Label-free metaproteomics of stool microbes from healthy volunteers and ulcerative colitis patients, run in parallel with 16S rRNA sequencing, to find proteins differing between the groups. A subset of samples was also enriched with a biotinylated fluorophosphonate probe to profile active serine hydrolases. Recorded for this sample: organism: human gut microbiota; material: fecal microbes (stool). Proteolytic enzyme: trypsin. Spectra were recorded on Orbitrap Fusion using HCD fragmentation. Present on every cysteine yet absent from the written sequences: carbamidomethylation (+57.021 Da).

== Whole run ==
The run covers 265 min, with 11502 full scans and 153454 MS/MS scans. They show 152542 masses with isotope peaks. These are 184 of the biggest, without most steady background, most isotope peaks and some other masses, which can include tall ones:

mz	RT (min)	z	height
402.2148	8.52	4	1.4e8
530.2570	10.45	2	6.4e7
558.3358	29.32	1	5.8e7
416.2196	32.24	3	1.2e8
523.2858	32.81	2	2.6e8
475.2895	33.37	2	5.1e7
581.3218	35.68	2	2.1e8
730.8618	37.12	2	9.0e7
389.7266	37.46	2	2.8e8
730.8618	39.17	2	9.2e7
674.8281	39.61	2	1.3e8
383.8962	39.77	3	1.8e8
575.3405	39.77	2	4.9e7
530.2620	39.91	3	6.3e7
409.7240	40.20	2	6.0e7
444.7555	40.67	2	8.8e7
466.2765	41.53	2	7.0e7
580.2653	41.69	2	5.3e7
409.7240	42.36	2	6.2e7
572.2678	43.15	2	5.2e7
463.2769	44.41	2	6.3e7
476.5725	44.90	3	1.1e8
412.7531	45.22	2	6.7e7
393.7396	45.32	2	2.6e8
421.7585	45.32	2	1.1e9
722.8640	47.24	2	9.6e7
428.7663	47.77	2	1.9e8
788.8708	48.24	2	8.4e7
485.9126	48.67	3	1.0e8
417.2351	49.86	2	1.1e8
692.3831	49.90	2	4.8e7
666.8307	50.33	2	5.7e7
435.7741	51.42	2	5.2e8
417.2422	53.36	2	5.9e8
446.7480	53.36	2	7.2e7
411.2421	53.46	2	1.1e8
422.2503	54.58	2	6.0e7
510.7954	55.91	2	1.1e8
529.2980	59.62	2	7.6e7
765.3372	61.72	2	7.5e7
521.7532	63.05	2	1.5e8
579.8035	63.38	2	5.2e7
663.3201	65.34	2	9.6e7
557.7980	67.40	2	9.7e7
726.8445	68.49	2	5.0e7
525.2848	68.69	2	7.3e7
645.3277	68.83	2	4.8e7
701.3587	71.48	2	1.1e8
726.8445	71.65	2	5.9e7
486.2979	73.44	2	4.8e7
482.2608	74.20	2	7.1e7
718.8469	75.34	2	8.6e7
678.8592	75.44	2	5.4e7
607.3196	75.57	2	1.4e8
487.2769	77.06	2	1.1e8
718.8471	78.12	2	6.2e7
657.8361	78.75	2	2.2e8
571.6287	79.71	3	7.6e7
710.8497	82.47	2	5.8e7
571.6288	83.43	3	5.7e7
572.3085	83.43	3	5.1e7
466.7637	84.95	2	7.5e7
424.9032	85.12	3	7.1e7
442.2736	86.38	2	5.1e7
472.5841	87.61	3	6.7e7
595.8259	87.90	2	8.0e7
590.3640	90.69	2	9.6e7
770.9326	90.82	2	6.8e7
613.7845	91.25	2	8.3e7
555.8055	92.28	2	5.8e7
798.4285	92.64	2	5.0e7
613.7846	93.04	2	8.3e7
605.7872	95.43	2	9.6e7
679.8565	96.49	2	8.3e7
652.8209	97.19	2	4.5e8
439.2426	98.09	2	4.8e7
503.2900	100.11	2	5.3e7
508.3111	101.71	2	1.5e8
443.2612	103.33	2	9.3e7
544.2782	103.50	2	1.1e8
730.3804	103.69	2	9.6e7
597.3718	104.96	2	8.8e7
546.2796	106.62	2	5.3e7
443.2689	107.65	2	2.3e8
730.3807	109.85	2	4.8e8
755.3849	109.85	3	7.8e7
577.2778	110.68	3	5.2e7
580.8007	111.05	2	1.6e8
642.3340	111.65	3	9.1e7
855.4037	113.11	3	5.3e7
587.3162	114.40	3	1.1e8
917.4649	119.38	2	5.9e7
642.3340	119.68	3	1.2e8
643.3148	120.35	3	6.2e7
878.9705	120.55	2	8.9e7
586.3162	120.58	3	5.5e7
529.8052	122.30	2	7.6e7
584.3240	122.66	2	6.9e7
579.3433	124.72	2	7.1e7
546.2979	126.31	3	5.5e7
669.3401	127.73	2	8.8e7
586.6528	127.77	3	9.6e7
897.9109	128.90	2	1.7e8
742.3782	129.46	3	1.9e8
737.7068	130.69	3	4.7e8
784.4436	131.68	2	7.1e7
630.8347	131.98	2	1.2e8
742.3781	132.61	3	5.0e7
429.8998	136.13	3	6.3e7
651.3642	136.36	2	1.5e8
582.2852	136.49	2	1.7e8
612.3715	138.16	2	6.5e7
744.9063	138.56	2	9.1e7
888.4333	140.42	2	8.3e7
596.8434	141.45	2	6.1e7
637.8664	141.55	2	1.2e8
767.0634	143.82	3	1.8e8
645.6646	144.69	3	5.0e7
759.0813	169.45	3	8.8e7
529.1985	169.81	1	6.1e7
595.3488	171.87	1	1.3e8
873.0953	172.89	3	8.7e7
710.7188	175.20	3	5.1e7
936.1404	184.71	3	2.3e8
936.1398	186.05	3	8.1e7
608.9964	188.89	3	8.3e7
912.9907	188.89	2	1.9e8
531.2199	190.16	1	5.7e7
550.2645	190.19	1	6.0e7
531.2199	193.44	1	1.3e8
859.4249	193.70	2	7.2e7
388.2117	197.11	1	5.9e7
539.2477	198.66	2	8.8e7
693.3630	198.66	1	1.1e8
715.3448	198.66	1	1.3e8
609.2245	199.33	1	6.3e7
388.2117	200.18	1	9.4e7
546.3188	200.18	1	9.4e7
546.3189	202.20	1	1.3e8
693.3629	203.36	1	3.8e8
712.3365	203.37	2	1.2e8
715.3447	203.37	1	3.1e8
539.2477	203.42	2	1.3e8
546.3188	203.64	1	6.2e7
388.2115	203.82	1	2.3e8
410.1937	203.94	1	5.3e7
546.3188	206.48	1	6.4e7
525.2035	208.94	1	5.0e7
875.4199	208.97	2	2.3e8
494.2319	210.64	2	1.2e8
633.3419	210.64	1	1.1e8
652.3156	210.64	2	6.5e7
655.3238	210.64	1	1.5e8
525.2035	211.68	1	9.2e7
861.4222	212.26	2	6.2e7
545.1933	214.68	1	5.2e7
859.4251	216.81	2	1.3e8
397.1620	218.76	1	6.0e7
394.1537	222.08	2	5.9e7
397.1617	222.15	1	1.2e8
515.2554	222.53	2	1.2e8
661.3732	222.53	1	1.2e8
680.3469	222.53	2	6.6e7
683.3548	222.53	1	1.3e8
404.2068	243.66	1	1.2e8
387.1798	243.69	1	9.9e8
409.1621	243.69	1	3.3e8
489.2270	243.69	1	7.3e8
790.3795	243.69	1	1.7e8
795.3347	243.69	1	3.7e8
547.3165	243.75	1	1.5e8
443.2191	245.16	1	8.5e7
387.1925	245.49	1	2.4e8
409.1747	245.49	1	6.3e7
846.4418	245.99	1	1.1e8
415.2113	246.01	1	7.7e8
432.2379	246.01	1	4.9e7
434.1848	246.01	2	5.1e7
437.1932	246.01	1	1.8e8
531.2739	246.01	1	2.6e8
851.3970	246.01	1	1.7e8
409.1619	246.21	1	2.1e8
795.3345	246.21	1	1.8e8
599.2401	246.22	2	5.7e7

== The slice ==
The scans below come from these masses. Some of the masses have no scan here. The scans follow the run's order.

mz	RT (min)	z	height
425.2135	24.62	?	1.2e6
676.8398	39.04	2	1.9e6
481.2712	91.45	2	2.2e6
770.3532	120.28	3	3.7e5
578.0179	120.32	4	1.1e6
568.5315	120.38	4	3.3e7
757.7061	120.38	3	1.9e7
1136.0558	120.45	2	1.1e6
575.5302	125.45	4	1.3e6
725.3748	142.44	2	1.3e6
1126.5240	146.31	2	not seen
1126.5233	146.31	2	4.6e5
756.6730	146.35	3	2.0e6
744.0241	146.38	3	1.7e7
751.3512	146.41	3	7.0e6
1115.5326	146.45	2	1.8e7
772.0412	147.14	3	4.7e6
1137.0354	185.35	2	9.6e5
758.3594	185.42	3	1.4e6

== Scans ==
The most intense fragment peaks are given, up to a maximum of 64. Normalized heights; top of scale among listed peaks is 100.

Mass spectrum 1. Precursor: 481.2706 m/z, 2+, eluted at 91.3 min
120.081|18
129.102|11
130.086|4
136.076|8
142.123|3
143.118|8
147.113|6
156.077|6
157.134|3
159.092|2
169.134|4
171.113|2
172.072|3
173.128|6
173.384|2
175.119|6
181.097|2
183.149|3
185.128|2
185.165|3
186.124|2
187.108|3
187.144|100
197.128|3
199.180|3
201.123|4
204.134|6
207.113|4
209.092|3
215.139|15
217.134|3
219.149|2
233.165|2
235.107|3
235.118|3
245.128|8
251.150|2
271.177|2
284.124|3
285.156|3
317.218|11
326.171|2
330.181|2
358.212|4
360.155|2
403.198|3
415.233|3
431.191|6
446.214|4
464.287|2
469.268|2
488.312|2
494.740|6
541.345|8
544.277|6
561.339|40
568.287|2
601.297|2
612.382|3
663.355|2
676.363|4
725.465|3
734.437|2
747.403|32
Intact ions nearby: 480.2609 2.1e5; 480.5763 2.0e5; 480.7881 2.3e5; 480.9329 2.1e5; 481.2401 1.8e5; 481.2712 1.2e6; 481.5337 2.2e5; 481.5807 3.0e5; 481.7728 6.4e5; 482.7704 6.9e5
Peaks accounted for: 147.113 -> y1 | 204.134 -> y2 | 317.218 -> y3 | 464.287 -> y4 | 561.339 -> y5 | 676.363 -> y6 | 747.403 -> y7 | 215.139 -> b2 | 129.102 -> y1-H2O | 130.086 -> y1-NH3 | 186.124 -> y2-H2O | 187.108 -> y2-NH3 | 197.128 -> b2-H2O | 187.144 -> a2 | 143.118 -> int(IG-CO) | 157.134 -> int(IA-CO) | 171.113 -> int(IG) | 185.128 -> int(IA) | 217.134 -> int(PF-CO) | 245.128 -> int(PF) | 284.124 -> int(ADP) | 358.212 -> int(PFI) | 360.155 -> int(DPF) | 415.233 -> int(PFIG) | 431.191 -> int(ADPF) | 120.081 -> F immonium
Top candidate: TIADPFIGK
Probability correct: 0.99
Other contenders: none

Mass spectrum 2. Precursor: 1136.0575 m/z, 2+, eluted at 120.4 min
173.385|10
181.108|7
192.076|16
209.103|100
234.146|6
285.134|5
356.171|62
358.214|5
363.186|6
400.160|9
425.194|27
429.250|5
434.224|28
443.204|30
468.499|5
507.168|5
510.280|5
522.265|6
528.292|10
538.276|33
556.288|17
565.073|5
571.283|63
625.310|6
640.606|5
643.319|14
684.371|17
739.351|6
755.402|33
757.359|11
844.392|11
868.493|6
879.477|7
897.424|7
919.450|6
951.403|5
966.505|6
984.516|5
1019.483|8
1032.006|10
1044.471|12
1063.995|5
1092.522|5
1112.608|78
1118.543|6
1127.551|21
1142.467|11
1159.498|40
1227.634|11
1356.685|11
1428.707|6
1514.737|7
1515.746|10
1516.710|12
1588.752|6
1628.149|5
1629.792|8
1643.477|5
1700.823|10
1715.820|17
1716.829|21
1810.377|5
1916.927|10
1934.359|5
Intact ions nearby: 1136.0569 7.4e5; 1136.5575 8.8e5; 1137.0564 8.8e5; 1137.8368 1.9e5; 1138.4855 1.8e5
Peaks accounted for: 234.146 -> y2 | 363.186 -> y3 | 434.224 -> y4 | 571.283 -> y5 | 684.371 -> y6 | 755.402 -> y7 | 868.493 -> y8 | 1112.608 -> y10 | 1227.634 -> y11 | 1356.685 -> y12 | 1514.737 -> y14 | 1715.820 -> y16 | 1032.006 -> y19 2+ | 209.103 -> b2 | 356.171 -> b3 | 443.204 -> b4 | 556.288 -> b5 | 643.319 -> b6 | 757.359 -> b7 | 844.392 -> b8 | 1044.471 -> b10 | 1159.498 -> b11 | 1516.710 -> b14 | 1700.823 -> b16 | 919.450 -> b17 2+ | 1019.483 -> b19 2+ | 425.194 -> b4-H2O | 538.276 -> b5-H2O | 625.310 -> b6-H2O | 739.351 -> b7-H2O | 897.424 -> b9-H2O | 1142.467 -> b11-NH3 | 181.108 -> a2 | 528.292 -> a5 | 1127.551 -> parent-NH3 2+ | 285.134 -> int(HF) | 358.214 -> int(PFI) | 429.250 -> int(PFIA) | 1515.746 -> y14 isotope | 1716.829 -> y16 isotope
Top candidate: AHFSISNSAEDPFIAIHAESK
Probability correct: 0.99
Other contenders: none

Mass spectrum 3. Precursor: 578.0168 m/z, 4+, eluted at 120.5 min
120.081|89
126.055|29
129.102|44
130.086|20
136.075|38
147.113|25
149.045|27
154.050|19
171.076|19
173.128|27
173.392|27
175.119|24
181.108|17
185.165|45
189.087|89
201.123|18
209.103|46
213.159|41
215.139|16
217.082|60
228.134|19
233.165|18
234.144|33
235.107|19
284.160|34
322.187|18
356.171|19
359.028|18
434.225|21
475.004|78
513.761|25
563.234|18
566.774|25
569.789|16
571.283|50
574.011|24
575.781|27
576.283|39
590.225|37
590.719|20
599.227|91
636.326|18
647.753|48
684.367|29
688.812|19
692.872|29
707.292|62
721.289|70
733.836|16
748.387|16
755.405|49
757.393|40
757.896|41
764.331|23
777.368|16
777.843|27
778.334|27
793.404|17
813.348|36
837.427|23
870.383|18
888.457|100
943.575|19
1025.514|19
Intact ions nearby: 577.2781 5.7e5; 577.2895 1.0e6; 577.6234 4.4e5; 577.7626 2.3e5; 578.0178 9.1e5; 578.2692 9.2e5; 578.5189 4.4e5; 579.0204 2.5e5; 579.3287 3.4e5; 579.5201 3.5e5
Against scan 2, the neutral mass is about 37.94 Da heavier. Recurring here: scan 2's b2, b3, y2, y4, y5, y6 and y7.
Peaks accounted for: 147.113 -> y1 | 234.144 -> y2 | 434.225 -> y4 | 571.283 -> y5 | 684.367 -> y6 | 755.405 -> y7 | 209.103 -> b2 | 356.171 -> b3 | 599.227 -> b11 2+ | 647.753 -> b12 2+ | 721.289 -> b13 2+ | 813.348 -> b15 2+ | 129.102 -> y1-H2O | 130.086 -> y1-NH3 | 688.812 -> y12-H2O 2+ | 590.225 -> b11-H2O 2+ | 590.719 -> b11-NH3 2+ | 181.108 -> a2 | 322.187 -> int(AIH) | 120.081 -> F immonium
Top candidate: AHFSISNSAEDPFIAIHAESK with a calcium ion in place of two protons (+37.947 Da); the site is not settled
Probability correct: 0.90
Other contenders: none

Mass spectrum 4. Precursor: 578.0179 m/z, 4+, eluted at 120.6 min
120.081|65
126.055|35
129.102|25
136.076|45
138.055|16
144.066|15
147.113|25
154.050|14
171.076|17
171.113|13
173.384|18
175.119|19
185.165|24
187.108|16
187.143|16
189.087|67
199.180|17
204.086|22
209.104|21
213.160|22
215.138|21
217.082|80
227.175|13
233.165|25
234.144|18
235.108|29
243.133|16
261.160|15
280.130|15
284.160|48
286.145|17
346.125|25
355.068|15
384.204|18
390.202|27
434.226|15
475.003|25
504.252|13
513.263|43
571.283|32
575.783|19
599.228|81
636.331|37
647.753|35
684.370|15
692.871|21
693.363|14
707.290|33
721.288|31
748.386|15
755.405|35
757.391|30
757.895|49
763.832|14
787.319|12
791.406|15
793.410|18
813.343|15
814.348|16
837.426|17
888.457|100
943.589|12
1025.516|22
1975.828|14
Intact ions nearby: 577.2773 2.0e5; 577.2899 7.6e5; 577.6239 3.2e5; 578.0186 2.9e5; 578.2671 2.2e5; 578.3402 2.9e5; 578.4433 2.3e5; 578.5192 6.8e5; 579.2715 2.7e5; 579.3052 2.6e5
The same precursor as scan 3 and at about the same time. Recurring here: that scan's b13 2+, b15 2+, y1, y2, y4, y5, y6 and y7.
Peaks accounted for: 147.113 -> y1 | 234.144 -> y2 | 434.226 -> y4 | 571.283 -> y5 | 286.145 -> y5 2+ | 684.370 -> y6 | 755.405 -> y7 | 209.104 -> b2 | 599.228 -> b11 2+ | 647.753 -> b12 2+ | 721.288 -> b13 2+ | 813.343 -> b15 2+ | 129.102 -> y1-H2O | 120.081 -> F immonium
Top candidate: AHFSISNSAEDPFIAIHAESK, carrying a calcium ion in place of two protons (+37.947 Da) at an undetermined site
Probability correct: 0.90
Other contenders: none

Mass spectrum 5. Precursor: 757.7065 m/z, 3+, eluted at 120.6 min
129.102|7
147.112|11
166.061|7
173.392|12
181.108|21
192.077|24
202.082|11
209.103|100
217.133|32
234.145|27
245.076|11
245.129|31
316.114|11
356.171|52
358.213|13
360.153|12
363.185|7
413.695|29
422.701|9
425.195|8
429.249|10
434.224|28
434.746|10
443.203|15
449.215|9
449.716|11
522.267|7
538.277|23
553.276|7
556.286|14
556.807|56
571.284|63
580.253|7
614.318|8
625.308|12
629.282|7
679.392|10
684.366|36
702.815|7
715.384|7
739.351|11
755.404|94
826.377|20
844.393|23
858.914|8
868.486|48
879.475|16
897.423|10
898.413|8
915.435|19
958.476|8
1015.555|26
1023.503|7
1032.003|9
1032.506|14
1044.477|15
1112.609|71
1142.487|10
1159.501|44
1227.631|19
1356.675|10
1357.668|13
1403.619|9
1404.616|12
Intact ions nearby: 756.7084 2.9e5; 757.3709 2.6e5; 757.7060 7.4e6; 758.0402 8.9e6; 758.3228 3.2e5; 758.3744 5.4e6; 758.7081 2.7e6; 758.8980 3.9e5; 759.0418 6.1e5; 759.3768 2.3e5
Same neutral mass as scan 2, at another charge and at about the same time. Recurring here: scan 2's y5, y6, y7, y8, y10, y11, y12 and y19 2+.
Peaks accounted for: 147.112 -> y1 | 234.145 -> y2 | 363.185 -> y3 | 434.224 -> y4 | 571.284 -> y5 | 684.366 -> y6 | 755.404 -> y7 | 868.486 -> y8 | 434.746 -> y8 2+ | 1015.555 -> y9 | 1112.609 -> y10 | 556.807 -> y10 2+ | 1227.631 -> y11 | 614.318 -> y11 2+ | 1356.675 -> y12 | 958.476 -> y18 2+ | 1032.003 -> y19 2+ | 209.103 -> b2 | 356.171 -> b3 | 443.203 -> b4 | 556.286 -> b5 | 844.393 -> b8 | 422.701 -> b8 2+ | 915.435 -> b9 | 1044.477 -> b10 | 1159.501 -> b11 | 580.253 -> b11 2+ | 1403.619 -> b13 | 129.102 -> y1-H2O | 553.276 -> y5-H2O | 425.195 -> b4-H2O | 538.277 -> b5-H2O | 625.308 -> b6-H2O | 739.351 -> b7-H2O | 826.377 -> b8-H2O | 413.695 -> b8-H2O 2+ | 897.423 -> b9-H2O | 449.215 -> b9-H2O 2+ | 181.108 -> a2 | 202.082 -> int(SN) | 217.133 -> int(PF-CO) | 245.076 -> int(ED) | 245.129 -> int(PF) | 316.114 -> int(AED) | 358.213 -> int(PFI) | 360.153 -> int(DPF) | 429.249 -> int(PFIA) | 679.392 -> int(PFIAIH) | 1032.506 -> y19 2+ isotope | 1357.668 -> y12 isotope | 1404.616 -> b13 isotope
Top candidate: AHFSISNSAEDPFIAIHAESK
Probability correct: 0.99
Other contenders: none

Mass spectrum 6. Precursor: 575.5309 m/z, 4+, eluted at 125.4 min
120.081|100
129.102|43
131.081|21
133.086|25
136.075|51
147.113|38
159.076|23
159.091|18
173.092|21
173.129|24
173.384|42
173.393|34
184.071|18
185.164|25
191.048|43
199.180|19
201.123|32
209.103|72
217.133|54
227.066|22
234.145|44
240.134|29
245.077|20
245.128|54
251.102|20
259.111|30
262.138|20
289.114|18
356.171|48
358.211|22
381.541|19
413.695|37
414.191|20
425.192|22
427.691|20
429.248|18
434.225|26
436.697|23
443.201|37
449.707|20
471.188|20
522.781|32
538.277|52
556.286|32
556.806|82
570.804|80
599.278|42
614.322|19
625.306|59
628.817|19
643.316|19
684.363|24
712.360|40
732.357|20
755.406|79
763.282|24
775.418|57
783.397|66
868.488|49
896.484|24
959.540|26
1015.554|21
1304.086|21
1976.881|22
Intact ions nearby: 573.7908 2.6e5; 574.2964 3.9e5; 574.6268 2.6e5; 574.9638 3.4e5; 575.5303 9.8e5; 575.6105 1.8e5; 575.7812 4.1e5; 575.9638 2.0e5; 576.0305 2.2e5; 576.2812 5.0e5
Peaks accounted for: none made
Top candidate: no reliable match

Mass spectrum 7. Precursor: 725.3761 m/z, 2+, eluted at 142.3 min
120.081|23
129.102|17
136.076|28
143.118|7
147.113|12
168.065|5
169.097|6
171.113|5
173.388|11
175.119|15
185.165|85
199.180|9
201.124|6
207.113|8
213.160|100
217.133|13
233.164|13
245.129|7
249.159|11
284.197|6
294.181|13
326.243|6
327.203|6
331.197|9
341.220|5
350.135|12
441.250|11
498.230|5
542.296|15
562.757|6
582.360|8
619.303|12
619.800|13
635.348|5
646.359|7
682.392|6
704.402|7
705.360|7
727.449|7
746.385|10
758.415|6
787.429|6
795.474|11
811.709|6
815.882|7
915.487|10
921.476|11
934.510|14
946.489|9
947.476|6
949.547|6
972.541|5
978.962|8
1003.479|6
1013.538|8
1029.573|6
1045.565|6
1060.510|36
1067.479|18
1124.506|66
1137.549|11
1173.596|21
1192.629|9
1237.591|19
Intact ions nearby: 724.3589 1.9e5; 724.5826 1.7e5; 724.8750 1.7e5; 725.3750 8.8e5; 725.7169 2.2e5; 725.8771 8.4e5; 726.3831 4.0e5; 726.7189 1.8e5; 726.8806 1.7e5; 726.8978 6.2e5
Peaks accounted for: 147.113 -> y1 | 294.181 -> y2 | 441.250 -> y3 | 542.296 -> y4 | 705.360 -> y5 | 1067.479 -> y9 | 1124.506 -> y10 | 562.757 -> y10 2+ | 1237.591 -> y11 | 619.303 -> y11 2+ | 213.160 -> b2 | 326.243 -> b3 | 129.102 -> y1-H2O | 1060.510 -> y10-CH4SO | 1173.596 -> y11-CH4SO | 185.165 -> a2 | 143.118 -> int(IG-CO) | 171.113 -> int(IG) | 284.197 -> int(LIG) | 341.220 -> int(LIGG) | 120.081 -> F immonium | 136.076 -> Y immonium | 619.800 -> y11 2+ isotope
Top candidate: VLIGGGM[+15.9949]TYTFFK
Probability correct: 0.99
Other contenders: none

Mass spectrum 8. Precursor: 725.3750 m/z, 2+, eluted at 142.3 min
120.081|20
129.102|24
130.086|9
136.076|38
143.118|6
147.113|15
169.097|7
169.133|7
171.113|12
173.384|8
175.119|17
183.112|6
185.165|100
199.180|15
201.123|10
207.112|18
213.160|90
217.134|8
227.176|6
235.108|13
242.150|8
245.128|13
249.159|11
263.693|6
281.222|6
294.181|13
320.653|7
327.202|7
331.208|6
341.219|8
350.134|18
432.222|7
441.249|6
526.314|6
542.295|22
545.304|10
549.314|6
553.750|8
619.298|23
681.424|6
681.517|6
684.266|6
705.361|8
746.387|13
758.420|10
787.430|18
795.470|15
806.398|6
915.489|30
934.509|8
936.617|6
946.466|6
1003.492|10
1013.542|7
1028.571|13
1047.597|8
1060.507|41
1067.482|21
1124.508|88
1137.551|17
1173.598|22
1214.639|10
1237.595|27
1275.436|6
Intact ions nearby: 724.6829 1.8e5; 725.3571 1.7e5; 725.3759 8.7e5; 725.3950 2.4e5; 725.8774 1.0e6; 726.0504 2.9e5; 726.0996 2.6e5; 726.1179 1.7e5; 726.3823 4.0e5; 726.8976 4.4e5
Same precursor as scan 7 and at about the same time. Shared peaks include that scan's y2, y3, y4, y5, y9, y10, y11 and y11 2+.
Peaks accounted for: 147.113 -> y1 | 294.181 -> y2 | 441.249 -> y3 | 542.295 -> y4 | 705.361 -> y5 | 1067.482 -> y9 | 1124.508 -> y10 | 1237.595 -> y11 | 619.298 -> y11 2+ | 213.160 -> b2 | 129.102 -> y1-H2O | 130.086 -> y1-NH3 | 946.466 -> y8-CH4SO | 1003.492 -> y9-CH4SO | 1060.507 -> y10-CH4SO | 553.750 -> y10-H2O 2+ | 1173.598 -> y11-CH4SO | 185.165 -> a2 | 143.118 -> int(IG-CO) | 171.113 -> int(IG) | 199.180 -> int(LI-CO) | 227.176 -> int(LI) | 341.219 -> int(LIGG) | 120.081 -> F immonium | 136.076 -> Y immonium
Top candidate: VLIGGGM[+15.9949]TYTFFK
Probability correct: 0.99
Other contenders: none

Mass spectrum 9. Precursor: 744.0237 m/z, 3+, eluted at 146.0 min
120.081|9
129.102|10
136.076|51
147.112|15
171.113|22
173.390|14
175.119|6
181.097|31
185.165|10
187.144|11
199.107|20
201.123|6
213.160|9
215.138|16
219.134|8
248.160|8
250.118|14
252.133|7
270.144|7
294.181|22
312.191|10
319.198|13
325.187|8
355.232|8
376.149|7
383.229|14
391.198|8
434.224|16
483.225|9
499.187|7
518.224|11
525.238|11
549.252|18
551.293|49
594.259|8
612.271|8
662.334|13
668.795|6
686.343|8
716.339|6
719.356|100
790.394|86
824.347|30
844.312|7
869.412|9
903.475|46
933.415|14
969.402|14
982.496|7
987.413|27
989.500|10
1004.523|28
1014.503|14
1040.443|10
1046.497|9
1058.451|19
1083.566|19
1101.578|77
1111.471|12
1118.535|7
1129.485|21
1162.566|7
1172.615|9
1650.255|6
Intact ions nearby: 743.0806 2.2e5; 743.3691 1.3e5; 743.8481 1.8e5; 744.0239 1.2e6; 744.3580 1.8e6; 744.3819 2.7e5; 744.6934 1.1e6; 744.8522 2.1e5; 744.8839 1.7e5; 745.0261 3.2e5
Peaks accounted for: 147.112 -> y1 | 248.160 -> y2 | 319.198 -> y3 | 434.224 -> y4 | 549.252 -> y5 | 662.334 -> y6 | 719.356 -> y7 | 790.394 -> y8 | 903.475 -> y9 | 1004.523 -> y10 | 1101.578 -> y11 | 551.293 -> y11 2+ | 1172.615 -> y12 | 215.138 -> b2 | 525.238 -> b4 | 612.271 -> b5 | 824.347 -> b7 | 987.413 -> b8 | 1058.451 -> b9 | 1129.485 -> b10 | 129.102 -> y1-H2O | 1083.566 -> y11-H2O | 594.259 -> b5-H2O | 969.402 -> b8-H2O | 1040.443 -> b9-H2O | 1111.471 -> b10-H2O | 187.144 -> a2 | 171.113 -> int(GL) | 181.097 -> int(PT-H2O) | 199.107 -> int(PT) | 252.133 -> int(APT-H2O) | 270.144 -> int(APT) | 294.181 -> int(PTL-H2O) | 312.191 -> int(PTL) | 355.232 -> int(LAGL) | 376.149 -> int(PDY) | 383.229 -> int(APTL) | 499.187 -> int(TYM[+15.9949]S) | 518.224 -> int(PDYAA) | 136.076 -> Y immonium
Top candidate: ITYM[+15.9949]SPDYAAPTLAGLDDATK
Probability correct: 0.99
Other contenders: none

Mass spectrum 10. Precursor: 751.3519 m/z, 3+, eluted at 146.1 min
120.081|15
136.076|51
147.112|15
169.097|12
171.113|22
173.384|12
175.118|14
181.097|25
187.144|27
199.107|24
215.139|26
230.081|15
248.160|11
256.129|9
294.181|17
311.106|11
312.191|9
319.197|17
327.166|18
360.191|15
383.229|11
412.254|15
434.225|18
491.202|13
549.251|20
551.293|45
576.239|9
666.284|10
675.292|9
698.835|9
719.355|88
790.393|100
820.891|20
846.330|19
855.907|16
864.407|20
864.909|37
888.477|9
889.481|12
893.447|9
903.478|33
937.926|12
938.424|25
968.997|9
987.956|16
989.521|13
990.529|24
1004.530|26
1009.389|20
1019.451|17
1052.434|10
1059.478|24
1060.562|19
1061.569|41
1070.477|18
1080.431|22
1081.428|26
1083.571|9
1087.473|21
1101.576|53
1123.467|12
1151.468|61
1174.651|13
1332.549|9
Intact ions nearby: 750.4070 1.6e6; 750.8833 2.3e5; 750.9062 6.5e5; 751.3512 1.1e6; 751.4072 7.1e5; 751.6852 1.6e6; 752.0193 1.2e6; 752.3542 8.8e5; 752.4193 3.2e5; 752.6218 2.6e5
Compared with scan 9, this peptide measures about 21.98 Da heavier. Shared peaks include scan 9's y4, y5, y7, y8, y9, y10, y11 and y11 2+. Moved by the same mass: that scan's b7 to 846.330, b8 to 1009.389, b9 to 1080.431, b10 to 1151.468.
Peaks accounted for: 147.112 -> y1 | 248.160 -> y2 | 319.197 -> y3 | 434.225 -> y4 | 549.251 -> y5 | 719.355 -> y7 | 790.393 -> y8 | 903.478 -> y9 | 1004.530 -> y10 | 1101.576 -> y11 | 551.293 -> y11 2+ | 820.891 -> y16 2+ | 864.407 -> y17 2+ | 937.926 -> y18 2+ | 1019.451 -> y19 2+ | 215.139 -> b2 | 846.330 -> b7 | 1009.389 -> b8 | 1080.431 -> b9 | 1151.468 -> b10 | 1083.571 -> y11-H2O | 360.191 -> b3-H2O | 1087.473 -> b10-CH4SO | 187.144 -> a2 | 1052.434 -> a9 | 1123.467 -> a10 | 169.097 -> int(AP) | 171.113 -> int(GL) | 181.097 -> int(PT-H2O) | 199.107 -> int(PT) | 294.181 -> int(PTL-H2O) | 311.106 -> int(YM[+15.9949]) | 312.191 -> int(PTL) | 383.229 -> int(APTL) | 136.076 -> Y immonium | 864.909 -> y17 2+ isotope | 938.424 -> y18 2+ isotope | 1081.428 -> b9 isotope
Top candidate: ITYM[+15.9949]SPDYAAPTLAGLDDATK + a sodium ion in place of a proton (+21.982 Da) (site open)
Probability correct: 0.90
Other contenders: none

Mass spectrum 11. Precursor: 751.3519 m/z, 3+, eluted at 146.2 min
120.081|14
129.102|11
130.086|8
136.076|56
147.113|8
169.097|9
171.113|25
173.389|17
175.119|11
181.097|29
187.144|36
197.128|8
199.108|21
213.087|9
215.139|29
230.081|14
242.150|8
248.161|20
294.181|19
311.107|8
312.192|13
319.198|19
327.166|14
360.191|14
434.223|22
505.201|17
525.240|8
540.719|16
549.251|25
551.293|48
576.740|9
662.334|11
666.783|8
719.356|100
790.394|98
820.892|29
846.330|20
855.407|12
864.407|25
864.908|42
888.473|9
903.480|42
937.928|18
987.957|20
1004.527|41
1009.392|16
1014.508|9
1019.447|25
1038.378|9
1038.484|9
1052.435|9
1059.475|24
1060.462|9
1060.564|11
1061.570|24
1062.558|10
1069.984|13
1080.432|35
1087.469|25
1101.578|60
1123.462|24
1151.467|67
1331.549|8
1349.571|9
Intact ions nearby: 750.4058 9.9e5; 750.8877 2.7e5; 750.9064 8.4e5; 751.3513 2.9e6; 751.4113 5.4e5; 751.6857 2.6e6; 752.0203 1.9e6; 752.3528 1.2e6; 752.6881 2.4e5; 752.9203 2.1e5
The same precursor as scan 10 and at about the same time. Recurring here: scan 10's y9, y10, y11, y11 2+, y16 2+, y17 2+, y18 2+ and y19 2+.
Peaks accounted for: 147.113 -> y1 | 248.161 -> y2 | 319.198 -> y3 | 434.223 -> y4 | 549.251 -> y5 | 662.334 -> y6 | 719.356 -> y7 | 790.394 -> y8 | 903.480 -> y9 | 1004.527 -> y10 | 1101.578 -> y11 | 551.293 -> y11 2+ | 820.892 -> y16 2+ | 864.407 -> y17 2+ | 937.928 -> y18 2+ | 1019.447 -> y19 2+ | 1069.984 -> y20 2+ | 215.139 -> b2 | 525.240 -> b4 | 846.330 -> b7 | 1009.392 -> b8 | 1080.432 -> b9 | 1151.467 -> b10 | 1349.571 -> b12 | 129.102 -> y1-H2O | 130.086 -> y1-NH3 | 855.407 -> y17-H2O 2+ | 197.128 -> b2-H2O | 360.191 -> b3-H2O | 1087.469 -> b10-CH4SO | 1331.549 -> b12-H2O | 187.144 -> a2 | 1052.435 -> a9 | 169.097 -> int(AP) | 171.113 -> int(GL) | 181.097 -> int(PT-H2O) | 199.108 -> int(PT) | 242.150 -> int(LAG) | 294.181 -> int(PTL-H2O) | 311.107 -> int(YM[+15.9949]) | 312.192 -> int(PTL) | 136.076 -> Y immonium | 864.908 -> y17 2+ isotope
Top candidate: ITYM[+15.9949]SPDYAAPTLAGLDDATK plus a sodium ion in place of a proton (+21.982 Da), site not determined
Probability correct: 0.90
Other contenders: none

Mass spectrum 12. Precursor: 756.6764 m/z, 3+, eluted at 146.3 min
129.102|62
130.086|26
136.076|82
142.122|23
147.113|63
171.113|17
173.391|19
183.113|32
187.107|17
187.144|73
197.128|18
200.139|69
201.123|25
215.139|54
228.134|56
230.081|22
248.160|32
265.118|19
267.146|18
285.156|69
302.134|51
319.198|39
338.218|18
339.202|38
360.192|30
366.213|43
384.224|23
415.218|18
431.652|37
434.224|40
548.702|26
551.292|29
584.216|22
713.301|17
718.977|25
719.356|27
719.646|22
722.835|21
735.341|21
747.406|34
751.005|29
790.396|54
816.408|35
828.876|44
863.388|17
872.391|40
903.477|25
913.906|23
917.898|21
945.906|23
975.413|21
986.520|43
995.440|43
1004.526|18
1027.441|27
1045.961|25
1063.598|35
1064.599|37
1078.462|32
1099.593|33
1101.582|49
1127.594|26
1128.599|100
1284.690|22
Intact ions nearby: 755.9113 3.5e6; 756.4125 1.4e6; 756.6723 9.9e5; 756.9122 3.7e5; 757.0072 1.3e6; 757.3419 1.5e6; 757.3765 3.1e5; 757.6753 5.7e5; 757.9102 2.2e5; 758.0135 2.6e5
Against scan 9, the neutral mass is about 37.96 Da heavier. The peaks in common include scan 9's y3, y4, y7, y8, y9, y10, y11 and y11 2+.
Peaks accounted for: 147.113 -> y1 | 248.160 -> y2 | 319.198 -> y3 | 434.224 -> y4 | 719.356 -> y7 | 790.396 -> y8 | 903.477 -> y9 | 1004.526 -> y10 | 1101.582 -> y11 | 551.292 -> y11 2+ | 828.876 -> y16 2+ | 872.391 -> y17 2+ | 945.906 -> y18 2+ | 1027.441 -> y19 2+ | 718.977 -> y20 3+ | 215.139 -> b2 | 129.102 -> y1-H2O | 130.086 -> y1-NH3 | 986.520 -> y10-H2O | 863.388 -> y17-H2O 2+ | 995.440 -> y19-CH4SO 2+ | 197.128 -> b2-H2O | 360.192 -> b3-H2O | 187.144 -> a2 | 735.341 -> parent-CH4SO 3+ | 751.005 -> parent-NH3 3+ | 171.113 -> int(GL) | 265.118 -> int(TY) | 136.076 -> Y immonium
Top candidate: ITYM[+15.9949]SPDYAAPTLAGLDDATK, carrying a potassium ion in place of a proton (+37.956 Da) at an undetermined site
Probability correct: 0.90
Other contenders: none

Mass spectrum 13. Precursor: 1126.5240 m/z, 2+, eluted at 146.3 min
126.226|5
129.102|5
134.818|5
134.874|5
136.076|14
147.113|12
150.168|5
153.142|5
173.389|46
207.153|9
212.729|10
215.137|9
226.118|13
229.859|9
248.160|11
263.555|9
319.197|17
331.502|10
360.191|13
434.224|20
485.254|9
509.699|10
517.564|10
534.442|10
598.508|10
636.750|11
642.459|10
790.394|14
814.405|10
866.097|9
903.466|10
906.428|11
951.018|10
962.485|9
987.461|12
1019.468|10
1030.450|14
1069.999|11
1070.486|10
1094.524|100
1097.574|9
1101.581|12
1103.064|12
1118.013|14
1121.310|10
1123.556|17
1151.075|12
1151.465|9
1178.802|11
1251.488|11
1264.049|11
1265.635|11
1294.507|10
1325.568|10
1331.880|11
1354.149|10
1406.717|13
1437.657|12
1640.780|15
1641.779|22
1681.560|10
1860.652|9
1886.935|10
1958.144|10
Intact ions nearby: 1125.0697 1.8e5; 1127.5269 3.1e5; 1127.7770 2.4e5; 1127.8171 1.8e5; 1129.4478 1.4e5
Same neutral mass as scan 10, at another charge and at about the same time. Recurring here: scan 10's b10, y1, y2, y3, y4, y8, y11 and y19 2+.
Peaks accounted for: 147.113 -> y1 | 248.160 -> y2 | 319.197 -> y3 | 434.224 -> y4 | 790.394 -> y8 | 1101.581 -> y11 | 1406.717 -> y14 | 1640.780 -> y16 | 1019.468 -> y19 2+ | 215.137 -> b2 | 1151.465 -> b10 | 129.102 -> y1-H2O | 987.461 -> y19-CH4SO 2+ | 360.191 -> b3-H2O | 1094.524 -> parent-CH4SO 2+ | 1118.013 -> parent-NH3 2+ | 136.076 -> Y immonium | 1641.779 -> y16 isotope
Top candidate: ITYM[+15.9949]SPDYAAPTLAGLDDATK with a sodium ion in place of a proton (+21.982 Da) (unlocalised)
Probability correct: 0.90
Other contenders: none

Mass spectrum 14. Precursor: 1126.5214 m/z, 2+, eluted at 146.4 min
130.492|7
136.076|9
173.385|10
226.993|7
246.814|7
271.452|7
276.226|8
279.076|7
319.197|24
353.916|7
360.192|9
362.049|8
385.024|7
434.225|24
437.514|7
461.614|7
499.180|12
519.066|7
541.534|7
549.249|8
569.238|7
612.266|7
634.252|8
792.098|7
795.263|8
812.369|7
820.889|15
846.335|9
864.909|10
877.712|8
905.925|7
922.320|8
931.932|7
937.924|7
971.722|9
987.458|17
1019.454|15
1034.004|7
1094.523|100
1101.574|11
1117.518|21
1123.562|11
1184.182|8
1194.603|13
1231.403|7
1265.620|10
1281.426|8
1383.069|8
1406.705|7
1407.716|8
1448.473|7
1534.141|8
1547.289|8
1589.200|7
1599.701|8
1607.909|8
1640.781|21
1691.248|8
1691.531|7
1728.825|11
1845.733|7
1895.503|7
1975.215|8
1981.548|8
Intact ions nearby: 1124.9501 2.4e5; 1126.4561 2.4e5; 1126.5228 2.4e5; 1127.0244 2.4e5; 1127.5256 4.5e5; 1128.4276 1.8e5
Peaks accounted for: 319.197 -> y3 | 434.225 -> y4 | 812.369 -> y8 | 1123.562 -> y11 | 1194.603 -> y12 | 1265.620 -> y13 | 1640.781 -> y16 | 820.889 -> y16 2+ | 937.924 -> y18 2+ | 1019.454 -> y19 2+ | 612.266 -> b5 | 905.925 -> y18-CH4SO 2+ | 987.458 -> y19-CH4SO 2+ | 360.192 -> b3-H2O | 1094.523 -> parent-CH4SO 2+ | 1117.518 -> parent-H2O 2+ | 136.076 -> Y immonium
Top candidate: ITYM[+15.9949]SPDYAAPTLAGLDDATK with a sodium ion in place of a proton (+21.982 Da) (unlocalised)
Probability correct: 0.40
Other contenders: other (prob. 0.60)

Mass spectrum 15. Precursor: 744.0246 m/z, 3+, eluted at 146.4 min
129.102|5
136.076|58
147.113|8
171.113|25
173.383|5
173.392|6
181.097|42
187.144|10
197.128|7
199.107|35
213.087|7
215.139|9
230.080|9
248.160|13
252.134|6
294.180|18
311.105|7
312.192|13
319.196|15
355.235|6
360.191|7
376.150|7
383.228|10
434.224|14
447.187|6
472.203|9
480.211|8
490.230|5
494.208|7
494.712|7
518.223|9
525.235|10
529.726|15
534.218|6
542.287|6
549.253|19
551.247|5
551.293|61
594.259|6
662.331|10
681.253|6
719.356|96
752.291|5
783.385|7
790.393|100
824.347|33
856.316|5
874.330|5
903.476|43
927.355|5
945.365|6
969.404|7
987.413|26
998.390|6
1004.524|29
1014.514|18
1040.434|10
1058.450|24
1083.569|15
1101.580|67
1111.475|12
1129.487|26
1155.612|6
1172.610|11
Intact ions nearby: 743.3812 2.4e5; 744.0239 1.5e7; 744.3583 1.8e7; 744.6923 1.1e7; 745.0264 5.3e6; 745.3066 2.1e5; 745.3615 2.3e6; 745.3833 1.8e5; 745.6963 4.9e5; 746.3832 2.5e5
The same precursor as scan 9 and at about the same time. Recurring here: scan 9's y6, y7, y8, y9, y10, y11, y11 2+ and y12.
Peaks accounted for: 147.113 -> y1 | 248.160 -> y2 | 319.196 -> y3 | 434.224 -> y4 | 549.253 -> y5 | 662.331 -> y6 | 719.356 -> y7 | 790.393 -> y8 | 903.476 -> y9 | 1004.524 -> y10 | 1101.580 -> y11 | 551.293 -> y11 2+ | 1172.610 -> y12 | 215.139 -> b2 | 525.235 -> b4 | 824.347 -> b7 | 987.413 -> b8 | 1058.450 -> b9 | 1129.487 -> b10 | 129.102 -> y1-H2O | 1083.569 -> y11-H2O | 542.287 -> y11-H2O 2+ | 197.128 -> b2-H2O | 360.191 -> b3-H2O | 594.259 -> b5-H2O | 969.404 -> b8-H2O | 1040.434 -> b9-H2O | 1111.475 -> b10-H2O | 187.144 -> a2 | 171.113 -> int(GL) | 181.097 -> int(PT-H2O) | 199.107 -> int(PT) | 213.087 -> int(PD) | 294.180 -> int(PTL-H2O) | 311.105 -> int(YM[+15.9949]) | 312.192 -> int(PTL) | 355.235 -> int(LAGL) | 376.150 -> int(PDY) | 383.228 -> int(APTL) | 447.187 -> int(PDYA) | 518.223 -> int(PDYAA) | 136.076 -> Y immonium
Top candidate: ITYM[+15.9949]SPDYAAPTLAGLDDATK
Probability correct: 0.99
Other contenders: none

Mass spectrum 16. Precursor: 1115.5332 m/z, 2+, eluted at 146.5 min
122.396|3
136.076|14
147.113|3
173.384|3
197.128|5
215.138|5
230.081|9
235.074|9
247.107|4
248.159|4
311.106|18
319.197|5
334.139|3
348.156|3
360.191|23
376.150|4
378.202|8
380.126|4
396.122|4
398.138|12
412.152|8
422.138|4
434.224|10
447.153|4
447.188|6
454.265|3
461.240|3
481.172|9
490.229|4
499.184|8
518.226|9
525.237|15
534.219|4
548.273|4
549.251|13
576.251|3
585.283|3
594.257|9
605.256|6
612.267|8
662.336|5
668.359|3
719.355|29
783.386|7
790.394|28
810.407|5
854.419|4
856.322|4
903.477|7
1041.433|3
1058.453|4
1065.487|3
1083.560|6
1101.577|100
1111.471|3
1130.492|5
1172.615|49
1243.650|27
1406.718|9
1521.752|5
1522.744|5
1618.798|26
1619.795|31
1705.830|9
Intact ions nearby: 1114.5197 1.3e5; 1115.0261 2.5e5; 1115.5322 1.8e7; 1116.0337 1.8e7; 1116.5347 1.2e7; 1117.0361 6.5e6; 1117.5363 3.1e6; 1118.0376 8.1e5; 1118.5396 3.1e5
The same neutral mass as scan 15, in a different charge state and at about the same time. Shared peaks include scan 15's y4, y5, y6, y7, y8, y9, y11 and y12.
Peaks accounted for: 147.113 -> y1 | 248.159 -> y2 | 319.197 -> y3 | 434.224 -> y4 | 549.251 -> y5 | 662.336 -> y6 | 719.355 -> y7 | 790.394 -> y8 | 903.477 -> y9 | 1101.577 -> y11 | 1172.615 -> y12 | 1243.650 -> y13 | 1406.718 -> y14 | 1521.752 -> y15 | 1618.798 -> y16 | 1705.830 -> y17 | 215.138 -> b2 | 378.202 -> b3 | 525.237 -> b4 | 612.267 -> b5 | 1058.453 -> b9 | 1083.560 -> y11-H2O | 197.128 -> b2-H2O | 360.191 -> b3-H2O | 461.240 -> b4-CH4SO | 548.273 -> b5-CH4SO | 594.257 -> b5-H2O | 1065.487 -> b10-CH4SO | 1111.471 -> b10-H2O | 235.074 -> int(M[+15.9949]S) | 311.106 -> int(YM[+15.9949]) | 376.150 -> int(PDY) | 380.126 -> int(YM[+15.9949]S-H2O) | 398.138 -> int(YM[+15.9949]S) | 412.152 -> int(TYM[+15.9949]) | 447.153 -> int(M[+15.9949]SPD) | 447.188 -> int(PDYA) | 499.184 -> int(TYM[+15.9949]S) | 518.226 -> int(PDYAA) | 136.076 -> Y immonium | 1522.744 -> y15 isotope | 1619.795 -> y16 isotope
Top candidate: ITYM[+15.9949]SPDYAAPTLAGLDDATK
Probability correct: 0.99
Other contenders: none

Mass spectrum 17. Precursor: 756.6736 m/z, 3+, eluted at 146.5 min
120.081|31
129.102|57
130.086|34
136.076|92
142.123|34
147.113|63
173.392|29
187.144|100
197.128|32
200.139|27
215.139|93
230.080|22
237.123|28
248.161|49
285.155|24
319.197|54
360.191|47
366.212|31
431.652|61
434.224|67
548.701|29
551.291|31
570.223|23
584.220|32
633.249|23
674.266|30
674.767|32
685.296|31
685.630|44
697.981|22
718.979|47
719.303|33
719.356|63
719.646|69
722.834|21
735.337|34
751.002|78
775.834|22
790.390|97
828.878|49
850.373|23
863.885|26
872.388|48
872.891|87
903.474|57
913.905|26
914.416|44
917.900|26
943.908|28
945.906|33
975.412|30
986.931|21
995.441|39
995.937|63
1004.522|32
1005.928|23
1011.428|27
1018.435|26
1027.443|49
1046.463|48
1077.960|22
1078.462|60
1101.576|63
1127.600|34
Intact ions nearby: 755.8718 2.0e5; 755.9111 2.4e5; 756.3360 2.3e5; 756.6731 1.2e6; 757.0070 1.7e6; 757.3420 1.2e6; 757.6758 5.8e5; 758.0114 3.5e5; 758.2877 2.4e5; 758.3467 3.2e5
Relative to scan 15, this peptide measures about 37.95 Da heavier. Shared peaks include that scan's y3, y4, y7, y8, y9, y10, y11 and y11 2+.
Peaks accounted for: 147.113 -> y1 | 248.161 -> y2 | 319.197 -> y3 | 434.224 -> y4 | 719.356 -> y7 | 790.390 -> y8 | 903.474 -> y9 | 1004.522 -> y10 | 1101.576 -> y11 | 551.291 -> y11 2+ | 828.878 -> y16 2+ | 872.388 -> y17 2+ | 945.906 -> y18 2+ | 1027.443 -> y19 2+ | 685.296 -> y19 3+ | 1077.960 -> y20 2+ | 718.979 -> y20 3+ | 215.139 -> b2 | 129.102 -> y1-H2O | 130.086 -> y1-NH3 | 863.885 -> y17-NH3 2+ | 913.905 -> y18-CH4SO 2+ | 995.441 -> y19-CH4SO 2+ | 1018.435 -> y19-H2O 2+ | 197.128 -> b2-H2O | 360.191 -> b3-H2O | 187.144 -> a2 | 735.337 -> parent-CH4SO 3+ | 751.002 -> parent-NH3 3+ | 136.076 -> Y immonium | 685.630 -> y19 3+ isotope | 872.891 -> y17 2+ isotope | 995.937 -> y19-CH4SO 2+ isotope
Top candidate: ITYM[+15.9949]SPDYAAPTLAGLDDATK, carrying a calcium ion in place of two protons (+37.947 Da) at an undetermined site
Probability correct: 0.90
Other contenders: none

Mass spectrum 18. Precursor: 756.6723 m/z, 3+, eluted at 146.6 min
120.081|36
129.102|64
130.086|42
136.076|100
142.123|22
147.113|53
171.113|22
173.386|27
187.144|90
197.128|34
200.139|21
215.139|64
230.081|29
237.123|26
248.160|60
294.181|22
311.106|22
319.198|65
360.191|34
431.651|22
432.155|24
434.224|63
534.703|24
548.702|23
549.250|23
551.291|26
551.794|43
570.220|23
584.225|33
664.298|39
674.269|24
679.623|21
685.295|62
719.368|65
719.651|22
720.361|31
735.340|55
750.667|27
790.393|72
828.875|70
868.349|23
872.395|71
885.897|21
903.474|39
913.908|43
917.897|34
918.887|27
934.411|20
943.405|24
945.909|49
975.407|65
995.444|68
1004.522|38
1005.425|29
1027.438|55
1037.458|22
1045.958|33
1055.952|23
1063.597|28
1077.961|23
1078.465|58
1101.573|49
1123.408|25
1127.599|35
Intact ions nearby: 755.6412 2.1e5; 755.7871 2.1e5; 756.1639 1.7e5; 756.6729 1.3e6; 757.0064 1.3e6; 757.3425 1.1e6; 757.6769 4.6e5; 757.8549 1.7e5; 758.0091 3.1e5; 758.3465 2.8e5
The same precursor as scan 17 and at about the same time. Recurring here: scan 17's y11, y11 2+, y16 2+, y17 2+, y18 2+, y19 2+, y19 3+ and y20 2+.
Peaks accounted for: 147.113 -> y1 | 248.160 -> y2 | 319.198 -> y3 | 434.224 -> y4 | 549.250 -> y5 | 790.393 -> y8 | 903.474 -> y9 | 1004.522 -> y10 | 1101.573 -> y11 | 551.291 -> y11 2+ | 828.875 -> y16 2+ | 872.395 -> y17 2+ | 945.909 -> y18 2+ | 1027.438 -> y19 2+ | 685.295 -> y19 3+ | 1077.961 -> y20 2+ | 215.139 -> b2 | 129.102 -> y1-H2O | 130.086 -> y1-NH3 | 913.908 -> y18-CH4SO 2+ | 995.444 -> y19-CH4SO 2+ | 1045.958 -> y20-CH4SO 2+ | 197.128 -> b2-H2O | 360.191 -> b3-H2O | 187.144 -> a2 | 735.340 -> parent-CH4SO 3+ | 750.667 -> parent-H2O 3+ | 171.113 -> int(GL) | 311.106 -> int(YM[+15.9949]) | 136.076 -> Y immonium | 1078.465 -> y20 2+ isotope
Top candidate: ITYM[+15.9949]SPDYAAPTLAGLDDATK, carrying a calcium ion in place of two protons (+37.947 Da) at an undetermined site
Probability correct: 0.90
Other contenders: none

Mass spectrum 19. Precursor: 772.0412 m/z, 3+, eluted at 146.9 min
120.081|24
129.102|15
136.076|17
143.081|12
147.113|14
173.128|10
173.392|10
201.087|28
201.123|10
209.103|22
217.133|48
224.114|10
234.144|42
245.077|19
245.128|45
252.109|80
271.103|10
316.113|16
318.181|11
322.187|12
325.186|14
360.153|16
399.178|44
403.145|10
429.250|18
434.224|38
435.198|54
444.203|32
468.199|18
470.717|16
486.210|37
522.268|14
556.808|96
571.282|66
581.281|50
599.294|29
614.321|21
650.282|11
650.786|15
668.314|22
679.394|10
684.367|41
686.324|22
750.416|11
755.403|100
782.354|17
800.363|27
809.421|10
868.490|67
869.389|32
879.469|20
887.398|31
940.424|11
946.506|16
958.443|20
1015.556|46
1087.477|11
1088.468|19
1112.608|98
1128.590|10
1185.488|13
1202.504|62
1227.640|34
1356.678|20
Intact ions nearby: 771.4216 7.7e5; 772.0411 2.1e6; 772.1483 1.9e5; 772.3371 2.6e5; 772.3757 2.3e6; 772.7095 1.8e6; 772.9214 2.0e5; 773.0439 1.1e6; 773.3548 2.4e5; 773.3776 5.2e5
Compared with scan 2, this peptide measures about 43.00 Da heavier. The peaks in common include that scan's y4, y5, y6, y7, y8, y10, y11 and y12. Moved by the same mass: that scan's b2 to 252.109, b3 to 399.178, b4 to 486.210, b5 to 599.294, b6 to 686.324.
Peaks accounted for: 147.113 -> y1 | 234.144 -> y2 | 434.224 -> y4 | 571.282 -> y5 | 684.367 -> y6 | 755.403 -> y7 | 868.490 -> y8 | 1015.556 -> y9 | 1112.608 -> y10 | 556.808 -> y10 2+ | 1227.640 -> y11 | 614.321 -> y11 2+ | 1356.678 -> y12 | 252.109 -> b2 | 399.178 -> b3 | 486.210 -> b4 | 599.294 -> b5 | 686.324 -> b6 | 800.363 -> b7 | 887.398 -> b8 | 444.203 -> b8 2+ | 958.443 -> b9 | 1087.477 -> b10 | 1202.504 -> b11 | 650.282 -> b12 2+ | 129.102 -> y1-H2O | 209.103 -> y4-NH3 2+ | 468.199 -> b4-H2O | 581.281 -> b5-H2O | 668.314 -> b6-H2O | 782.354 -> b7-H2O | 869.389 -> b8-H2O | 435.198 -> b8-H2O 2+ | 940.424 -> b9-H2O | 470.717 -> b9-H2O 2+ | 1185.488 -> b11-NH3 | 224.114 -> a2 | 173.128 -> int(SI-CO) | 201.087 -> int(AE) | 201.123 -> int(SI) | 217.133 -> int(PF-CO) | 245.077 -> int(ED) | 245.128 -> int(PF) | 316.113 -> int(AED) | 322.187 -> int(AIH) | 360.153 -> int(DPF) | 403.145 -> int(SAED) | 429.250 -> int(PFIA) | 679.394 -> int(PFIAIH) | 120.081 -> F immonium | 650.786 -> b12 2+ isotope
Top candidate: [+43.0058]-AHFSISNSAEDPFIAIHAESK
Probability correct: 0.90
Other contenders: none

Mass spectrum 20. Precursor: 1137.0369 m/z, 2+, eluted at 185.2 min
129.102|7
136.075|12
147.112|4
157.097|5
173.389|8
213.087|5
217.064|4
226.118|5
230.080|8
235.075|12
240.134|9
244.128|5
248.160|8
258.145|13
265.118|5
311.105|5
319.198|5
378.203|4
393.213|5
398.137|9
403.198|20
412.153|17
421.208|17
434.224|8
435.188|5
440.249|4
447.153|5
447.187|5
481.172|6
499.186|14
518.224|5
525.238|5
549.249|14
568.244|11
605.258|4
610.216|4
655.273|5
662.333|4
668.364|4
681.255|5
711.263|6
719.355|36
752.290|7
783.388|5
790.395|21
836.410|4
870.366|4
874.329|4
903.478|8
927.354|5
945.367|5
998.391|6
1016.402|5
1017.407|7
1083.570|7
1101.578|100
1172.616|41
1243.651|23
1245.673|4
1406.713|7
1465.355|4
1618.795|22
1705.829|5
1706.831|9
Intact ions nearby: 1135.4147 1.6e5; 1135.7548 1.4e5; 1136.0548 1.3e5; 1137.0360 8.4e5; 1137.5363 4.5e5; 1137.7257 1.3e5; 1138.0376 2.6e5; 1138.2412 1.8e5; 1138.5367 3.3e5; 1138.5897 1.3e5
Compared with scan 15, the neutral mass is about 43.01 Da heavier. Recurring here: scan 15's y4, y5, y6, y7, y8, y9, y11 and y12. Moved by the same mass: that scan's b2 to 258.145, b4 to 568.244.
Peaks accounted for: 147.112 -> y1 | 248.160 -> y2 | 319.198 -> y3 | 434.224 -> y4 | 549.249 -> y5 | 662.333 -> y6 | 719.355 -> y7 | 790.395 -> y8 | 903.478 -> y9 | 1101.578 -> y11 | 1172.616 -> y12 | 1243.651 -> y13 | 1406.713 -> y14 | 1618.795 -> y16 | 1705.829 -> y17 | 157.097 -> b1 | 258.145 -> b2 | 421.208 -> b3 | 568.244 -> b4 | 655.273 -> b5 | 1083.570 -> y11-H2O | 240.134 -> b2-H2O | 403.198 -> b3-H2O | 129.102 -> a1 | 393.213 -> a3 | 213.087 -> int(PD) | 217.064 -> int(M[+15.9949]S-H2O) | 235.075 -> int(M[+15.9949]S) | 265.118 -> int(TY) | 311.105 -> int(YM[+15.9949]) | 398.137 -> int(YM[+15.9949]S) | 412.153 -> int(TYM[+15.9949]) | 440.249 -> int(PTLAG) | 447.153 -> int(M[+15.9949]SPD) | 447.187 -> int(PDYA) | 499.186 -> int(TYM[+15.9949]S) | 518.224 -> int(PDYAA) | 136.075 -> Y immonium | 1706.831 -> y17 isotope
Top candidate: [+43.0058]-ITYM[+15.9949]SPDYAAPTLAGLDDATK
Probability correct: 0.85
Other contenders: other (prob. 0.15)

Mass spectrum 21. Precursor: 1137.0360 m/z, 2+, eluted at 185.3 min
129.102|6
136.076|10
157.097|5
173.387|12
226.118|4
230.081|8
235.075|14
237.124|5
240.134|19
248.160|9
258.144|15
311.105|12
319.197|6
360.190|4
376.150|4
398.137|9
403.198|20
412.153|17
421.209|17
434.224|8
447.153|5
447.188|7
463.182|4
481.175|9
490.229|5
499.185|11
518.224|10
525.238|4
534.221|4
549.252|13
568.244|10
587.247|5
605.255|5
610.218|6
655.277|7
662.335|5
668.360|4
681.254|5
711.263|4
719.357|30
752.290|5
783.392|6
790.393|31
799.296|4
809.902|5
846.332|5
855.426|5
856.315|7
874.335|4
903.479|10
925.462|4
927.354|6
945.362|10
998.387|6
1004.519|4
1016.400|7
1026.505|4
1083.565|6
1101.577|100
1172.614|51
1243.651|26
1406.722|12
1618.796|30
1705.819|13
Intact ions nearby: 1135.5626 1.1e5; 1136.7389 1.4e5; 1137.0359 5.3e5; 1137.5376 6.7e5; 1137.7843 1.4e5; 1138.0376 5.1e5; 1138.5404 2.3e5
The same precursor as scan 20 and at about the same time. The peaks in common include that scan's y8, y9, y11, y12, y13, y14, y16 and y17.
Peaks accounted for: 248.160 -> y2 | 319.197 -> y3 | 434.224 -> y4 | 549.252 -> y5 | 662.335 -> y6 | 719.357 -> y7 | 790.393 -> y8 | 903.479 -> y9 | 1004.519 -> y10 | 1101.577 -> y11 | 1172.614 -> y12 | 1243.651 -> y13 | 1406.722 -> y14 | 1618.796 -> y16 | 809.902 -> y16 2+ | 1705.819 -> y17 | 157.097 -> b1 | 258.144 -> b2 | 421.209 -> b3 | 568.244 -> b4 | 655.277 -> b5 | 1083.565 -> y11-H2O | 240.134 -> b2-H2O | 403.198 -> b3-H2O | 129.102 -> a1 | 235.075 -> int(M[+15.9949]S) | 311.105 -> int(YM[+15.9949]) | 376.150 -> int(PDY) | 398.137 -> int(YM[+15.9949]S) | 412.153 -> int(TYM[+15.9949]) | 447.153 -> int(M[+15.9949]SPD) | 447.188 -> int(PDYA) | 463.182 -> int(SPDY) | 499.185 -> int(TYM[+15.9949]S) | 518.224 -> int(PDYAA) | 136.076 -> Y immonium
Top candidate: [+43.0058]-ITYM[+15.9949]SPDYAAPTLAGLDDATK
Probability correct: 0.85
Other contenders: other (prob. 0.15)

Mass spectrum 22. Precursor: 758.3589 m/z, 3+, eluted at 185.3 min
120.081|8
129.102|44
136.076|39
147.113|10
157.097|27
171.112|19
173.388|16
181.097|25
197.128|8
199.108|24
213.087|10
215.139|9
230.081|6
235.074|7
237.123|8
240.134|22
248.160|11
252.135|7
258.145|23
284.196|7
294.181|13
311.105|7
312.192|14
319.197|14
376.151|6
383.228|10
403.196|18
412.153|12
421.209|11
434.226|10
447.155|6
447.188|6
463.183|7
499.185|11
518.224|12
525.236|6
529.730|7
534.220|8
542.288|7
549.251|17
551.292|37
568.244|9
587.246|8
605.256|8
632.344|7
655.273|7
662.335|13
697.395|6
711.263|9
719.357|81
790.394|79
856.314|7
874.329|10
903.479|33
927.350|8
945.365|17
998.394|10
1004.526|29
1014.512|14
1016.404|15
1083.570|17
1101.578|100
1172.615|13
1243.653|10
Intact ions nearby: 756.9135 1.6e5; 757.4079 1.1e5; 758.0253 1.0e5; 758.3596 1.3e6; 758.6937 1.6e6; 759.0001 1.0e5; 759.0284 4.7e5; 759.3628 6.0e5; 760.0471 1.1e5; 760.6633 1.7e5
Same neutral mass as scan 21, in a different charge state and at about the same time. The peaks in common include scan 21's y6, y7, y8, y9, y10, y11, y12 and y13.
Peaks accounted for: 147.113 -> y1 | 248.160 -> y2 | 319.197 -> y3 | 434.226 -> y4 | 549.251 -> y5 | 662.335 -> y6 | 719.357 -> y7 | 790.394 -> y8 | 903.479 -> y9 | 1004.526 -> y10 | 1101.578 -> y11 | 551.292 -> y11 2+ | 1172.615 -> y12 | 1243.653 -> y13 | 157.097 -> b1 | 258.145 -> b2 | 421.209 -> b3 | 568.244 -> b4 | 655.273 -> b5 | 1083.570 -> y11-H2O | 542.288 -> y11-H2O 2+ | 240.134 -> b2-H2O | 403.196 -> b3-H2O | 129.102 -> a1 | 171.112 -> int(GL) | 181.097 -> int(PT-H2O) | 197.128 -> int(TL-H2O) | 199.108 -> int(PT) | 213.087 -> int(PD) | 215.139 -> int(TL) | 235.074 -> int(M[+15.9949]S) | 294.181 -> int(PTL-H2O) | 311.105 -> int(YM[+15.9949]) | 312.192 -> int(PTL) | 376.151 -> int(PDY) | 383.228 -> int(APTL) | 412.153 -> int(TYM[+15.9949]) | 447.155 -> int(M[+15.9949]SPD) | 447.188 -> int(PDYA) | 463.183 -> int(SPDY) | 499.185 -> int(TYM[+15.9949]S) | 518.224 -> int(PDYAA) | 136.076 -> Y immonium
Top candidate: [+43.0058]-ITYM[+15.9949]SPDYAAPTLAGLDDATK
Probability correct: 0.90
Other contenders: none

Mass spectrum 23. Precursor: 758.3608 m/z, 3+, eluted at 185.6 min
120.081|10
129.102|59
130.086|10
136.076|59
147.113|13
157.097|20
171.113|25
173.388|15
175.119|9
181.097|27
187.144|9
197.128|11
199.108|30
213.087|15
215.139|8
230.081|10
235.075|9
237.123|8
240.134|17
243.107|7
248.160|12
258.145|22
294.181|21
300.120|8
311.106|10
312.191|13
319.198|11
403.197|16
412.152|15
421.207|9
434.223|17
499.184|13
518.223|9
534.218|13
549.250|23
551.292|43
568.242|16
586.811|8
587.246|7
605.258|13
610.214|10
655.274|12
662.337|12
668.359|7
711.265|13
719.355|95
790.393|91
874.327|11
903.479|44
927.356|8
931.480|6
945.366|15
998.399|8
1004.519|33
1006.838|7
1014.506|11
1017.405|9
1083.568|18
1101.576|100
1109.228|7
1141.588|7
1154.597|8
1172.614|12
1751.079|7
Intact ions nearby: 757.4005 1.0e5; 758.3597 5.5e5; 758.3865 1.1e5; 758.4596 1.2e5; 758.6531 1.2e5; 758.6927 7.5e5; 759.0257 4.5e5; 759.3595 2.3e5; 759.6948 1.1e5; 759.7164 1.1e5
The same neutral mass as scan 20, in a different charge state and at about the same time. The peaks in common include scan 20's y4, y5, y6, y7, y8, y9, y11 and y12.
Peaks accounted for: 147.113 -> y1 | 248.160 -> y2 | 319.198 -> y3 | 434.223 -> y4 | 549.250 -> y5 | 662.337 -> y6 | 719.355 -> y7 | 790.393 -> y8 | 903.479 -> y9 | 1004.519 -> y10 | 1101.576 -> y11 | 551.292 -> y11 2+ | 1172.614 -> y12 | 586.811 -> y12 2+ | 157.097 -> b1 | 258.145 -> b2 | 421.207 -> b3 | 568.242 -> b4 | 655.274 -> b5 | 130.086 -> y1-NH3 | 1083.568 -> y11-H2O | 1154.597 -> y12-H2O | 240.134 -> b2-H2O | 403.197 -> b3-H2O | 129.102 -> a1 | 171.113 -> int(GL) | 181.097 -> int(PT-H2O) | 187.144 -> int(TL-CO) | 197.128 -> int(TL-H2O) | 199.108 -> int(PT) | 213.087 -> int(PD) | 215.139 -> int(TL) | 235.075 -> int(M[+15.9949]S) | 294.181 -> int(PTL-H2O) | 300.120 -> int(SPD) | 311.106 -> int(YM[+15.9949]) | 312.191 -> int(PTL) | 412.152 -> int(TYM[+15.9949]) | 499.184 -> int(TYM[+15.9949]S) | 518.223 -> int(PDYAA) | 136.076 -> Y immonium
Top candidate: [+43.0058]-ITYM[+15.9949]SPDYAAPTLAGLDDATK
Probability correct: 0.90
Other contenders: none

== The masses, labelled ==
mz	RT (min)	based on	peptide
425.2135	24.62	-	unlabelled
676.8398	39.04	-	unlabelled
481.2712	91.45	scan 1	TIADPFIGK
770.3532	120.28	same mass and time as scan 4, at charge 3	AHFSISNSAEDPFIAIHAESK with a calcium ion in place of two protons (+37.947 Da) (unlocalised)
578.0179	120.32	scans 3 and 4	AHFSISNSAEDPFIAIHAESK and a calcium ion in place of two protons (+37.947 Da), position not fixed by the fragments
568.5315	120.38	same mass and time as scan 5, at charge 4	AHFSISNSAEDPFIAIHAESK
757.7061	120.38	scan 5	AHFSISNSAEDPFIAIHAESK
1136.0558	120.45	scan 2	AHFSISNSAEDPFIAIHAESK
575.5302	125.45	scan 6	unlabelled
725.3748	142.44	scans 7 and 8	VLIGGGM[+15.9949]TYTFFK
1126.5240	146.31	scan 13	ITYM[+15.9949]SPDYAAPTLAGLDDATK plus a sodium ion in place of a proton (+21.982 Da), site not determined
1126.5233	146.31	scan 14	ITYM[+15.9949]SPDYAAPTLAGLDDATK with a sodium ion in place of a proton (+21.982 Da); the site is not settled (only a guess)
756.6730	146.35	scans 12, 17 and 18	ITYM[+15.9949]SPDYAAPTLAGLDDATK + a calcium ion in place of two protons (+37.947 Da) (site open)
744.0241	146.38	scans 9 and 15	ITYM[+15.9949]SPDYAAPTLAGLDDATK
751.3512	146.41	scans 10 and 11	ITYM[+15.9949]SPDYAAPTLAGLDDATK + a sodium ion in place of a proton (+21.982 Da) (site open)
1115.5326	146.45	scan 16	ITYM[+15.9949]SPDYAAPTLAGLDDATK
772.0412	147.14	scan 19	[+43.0058]-AHFSISNSAEDPFIAIHAESK
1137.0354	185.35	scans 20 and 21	[+43.0058]-ITYM[+15.9949]SPDYAAPTLAGLDDATK
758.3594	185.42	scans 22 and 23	[+43.0058]-ITYM[+15.9949]SPDYAAPTLAGLDDATK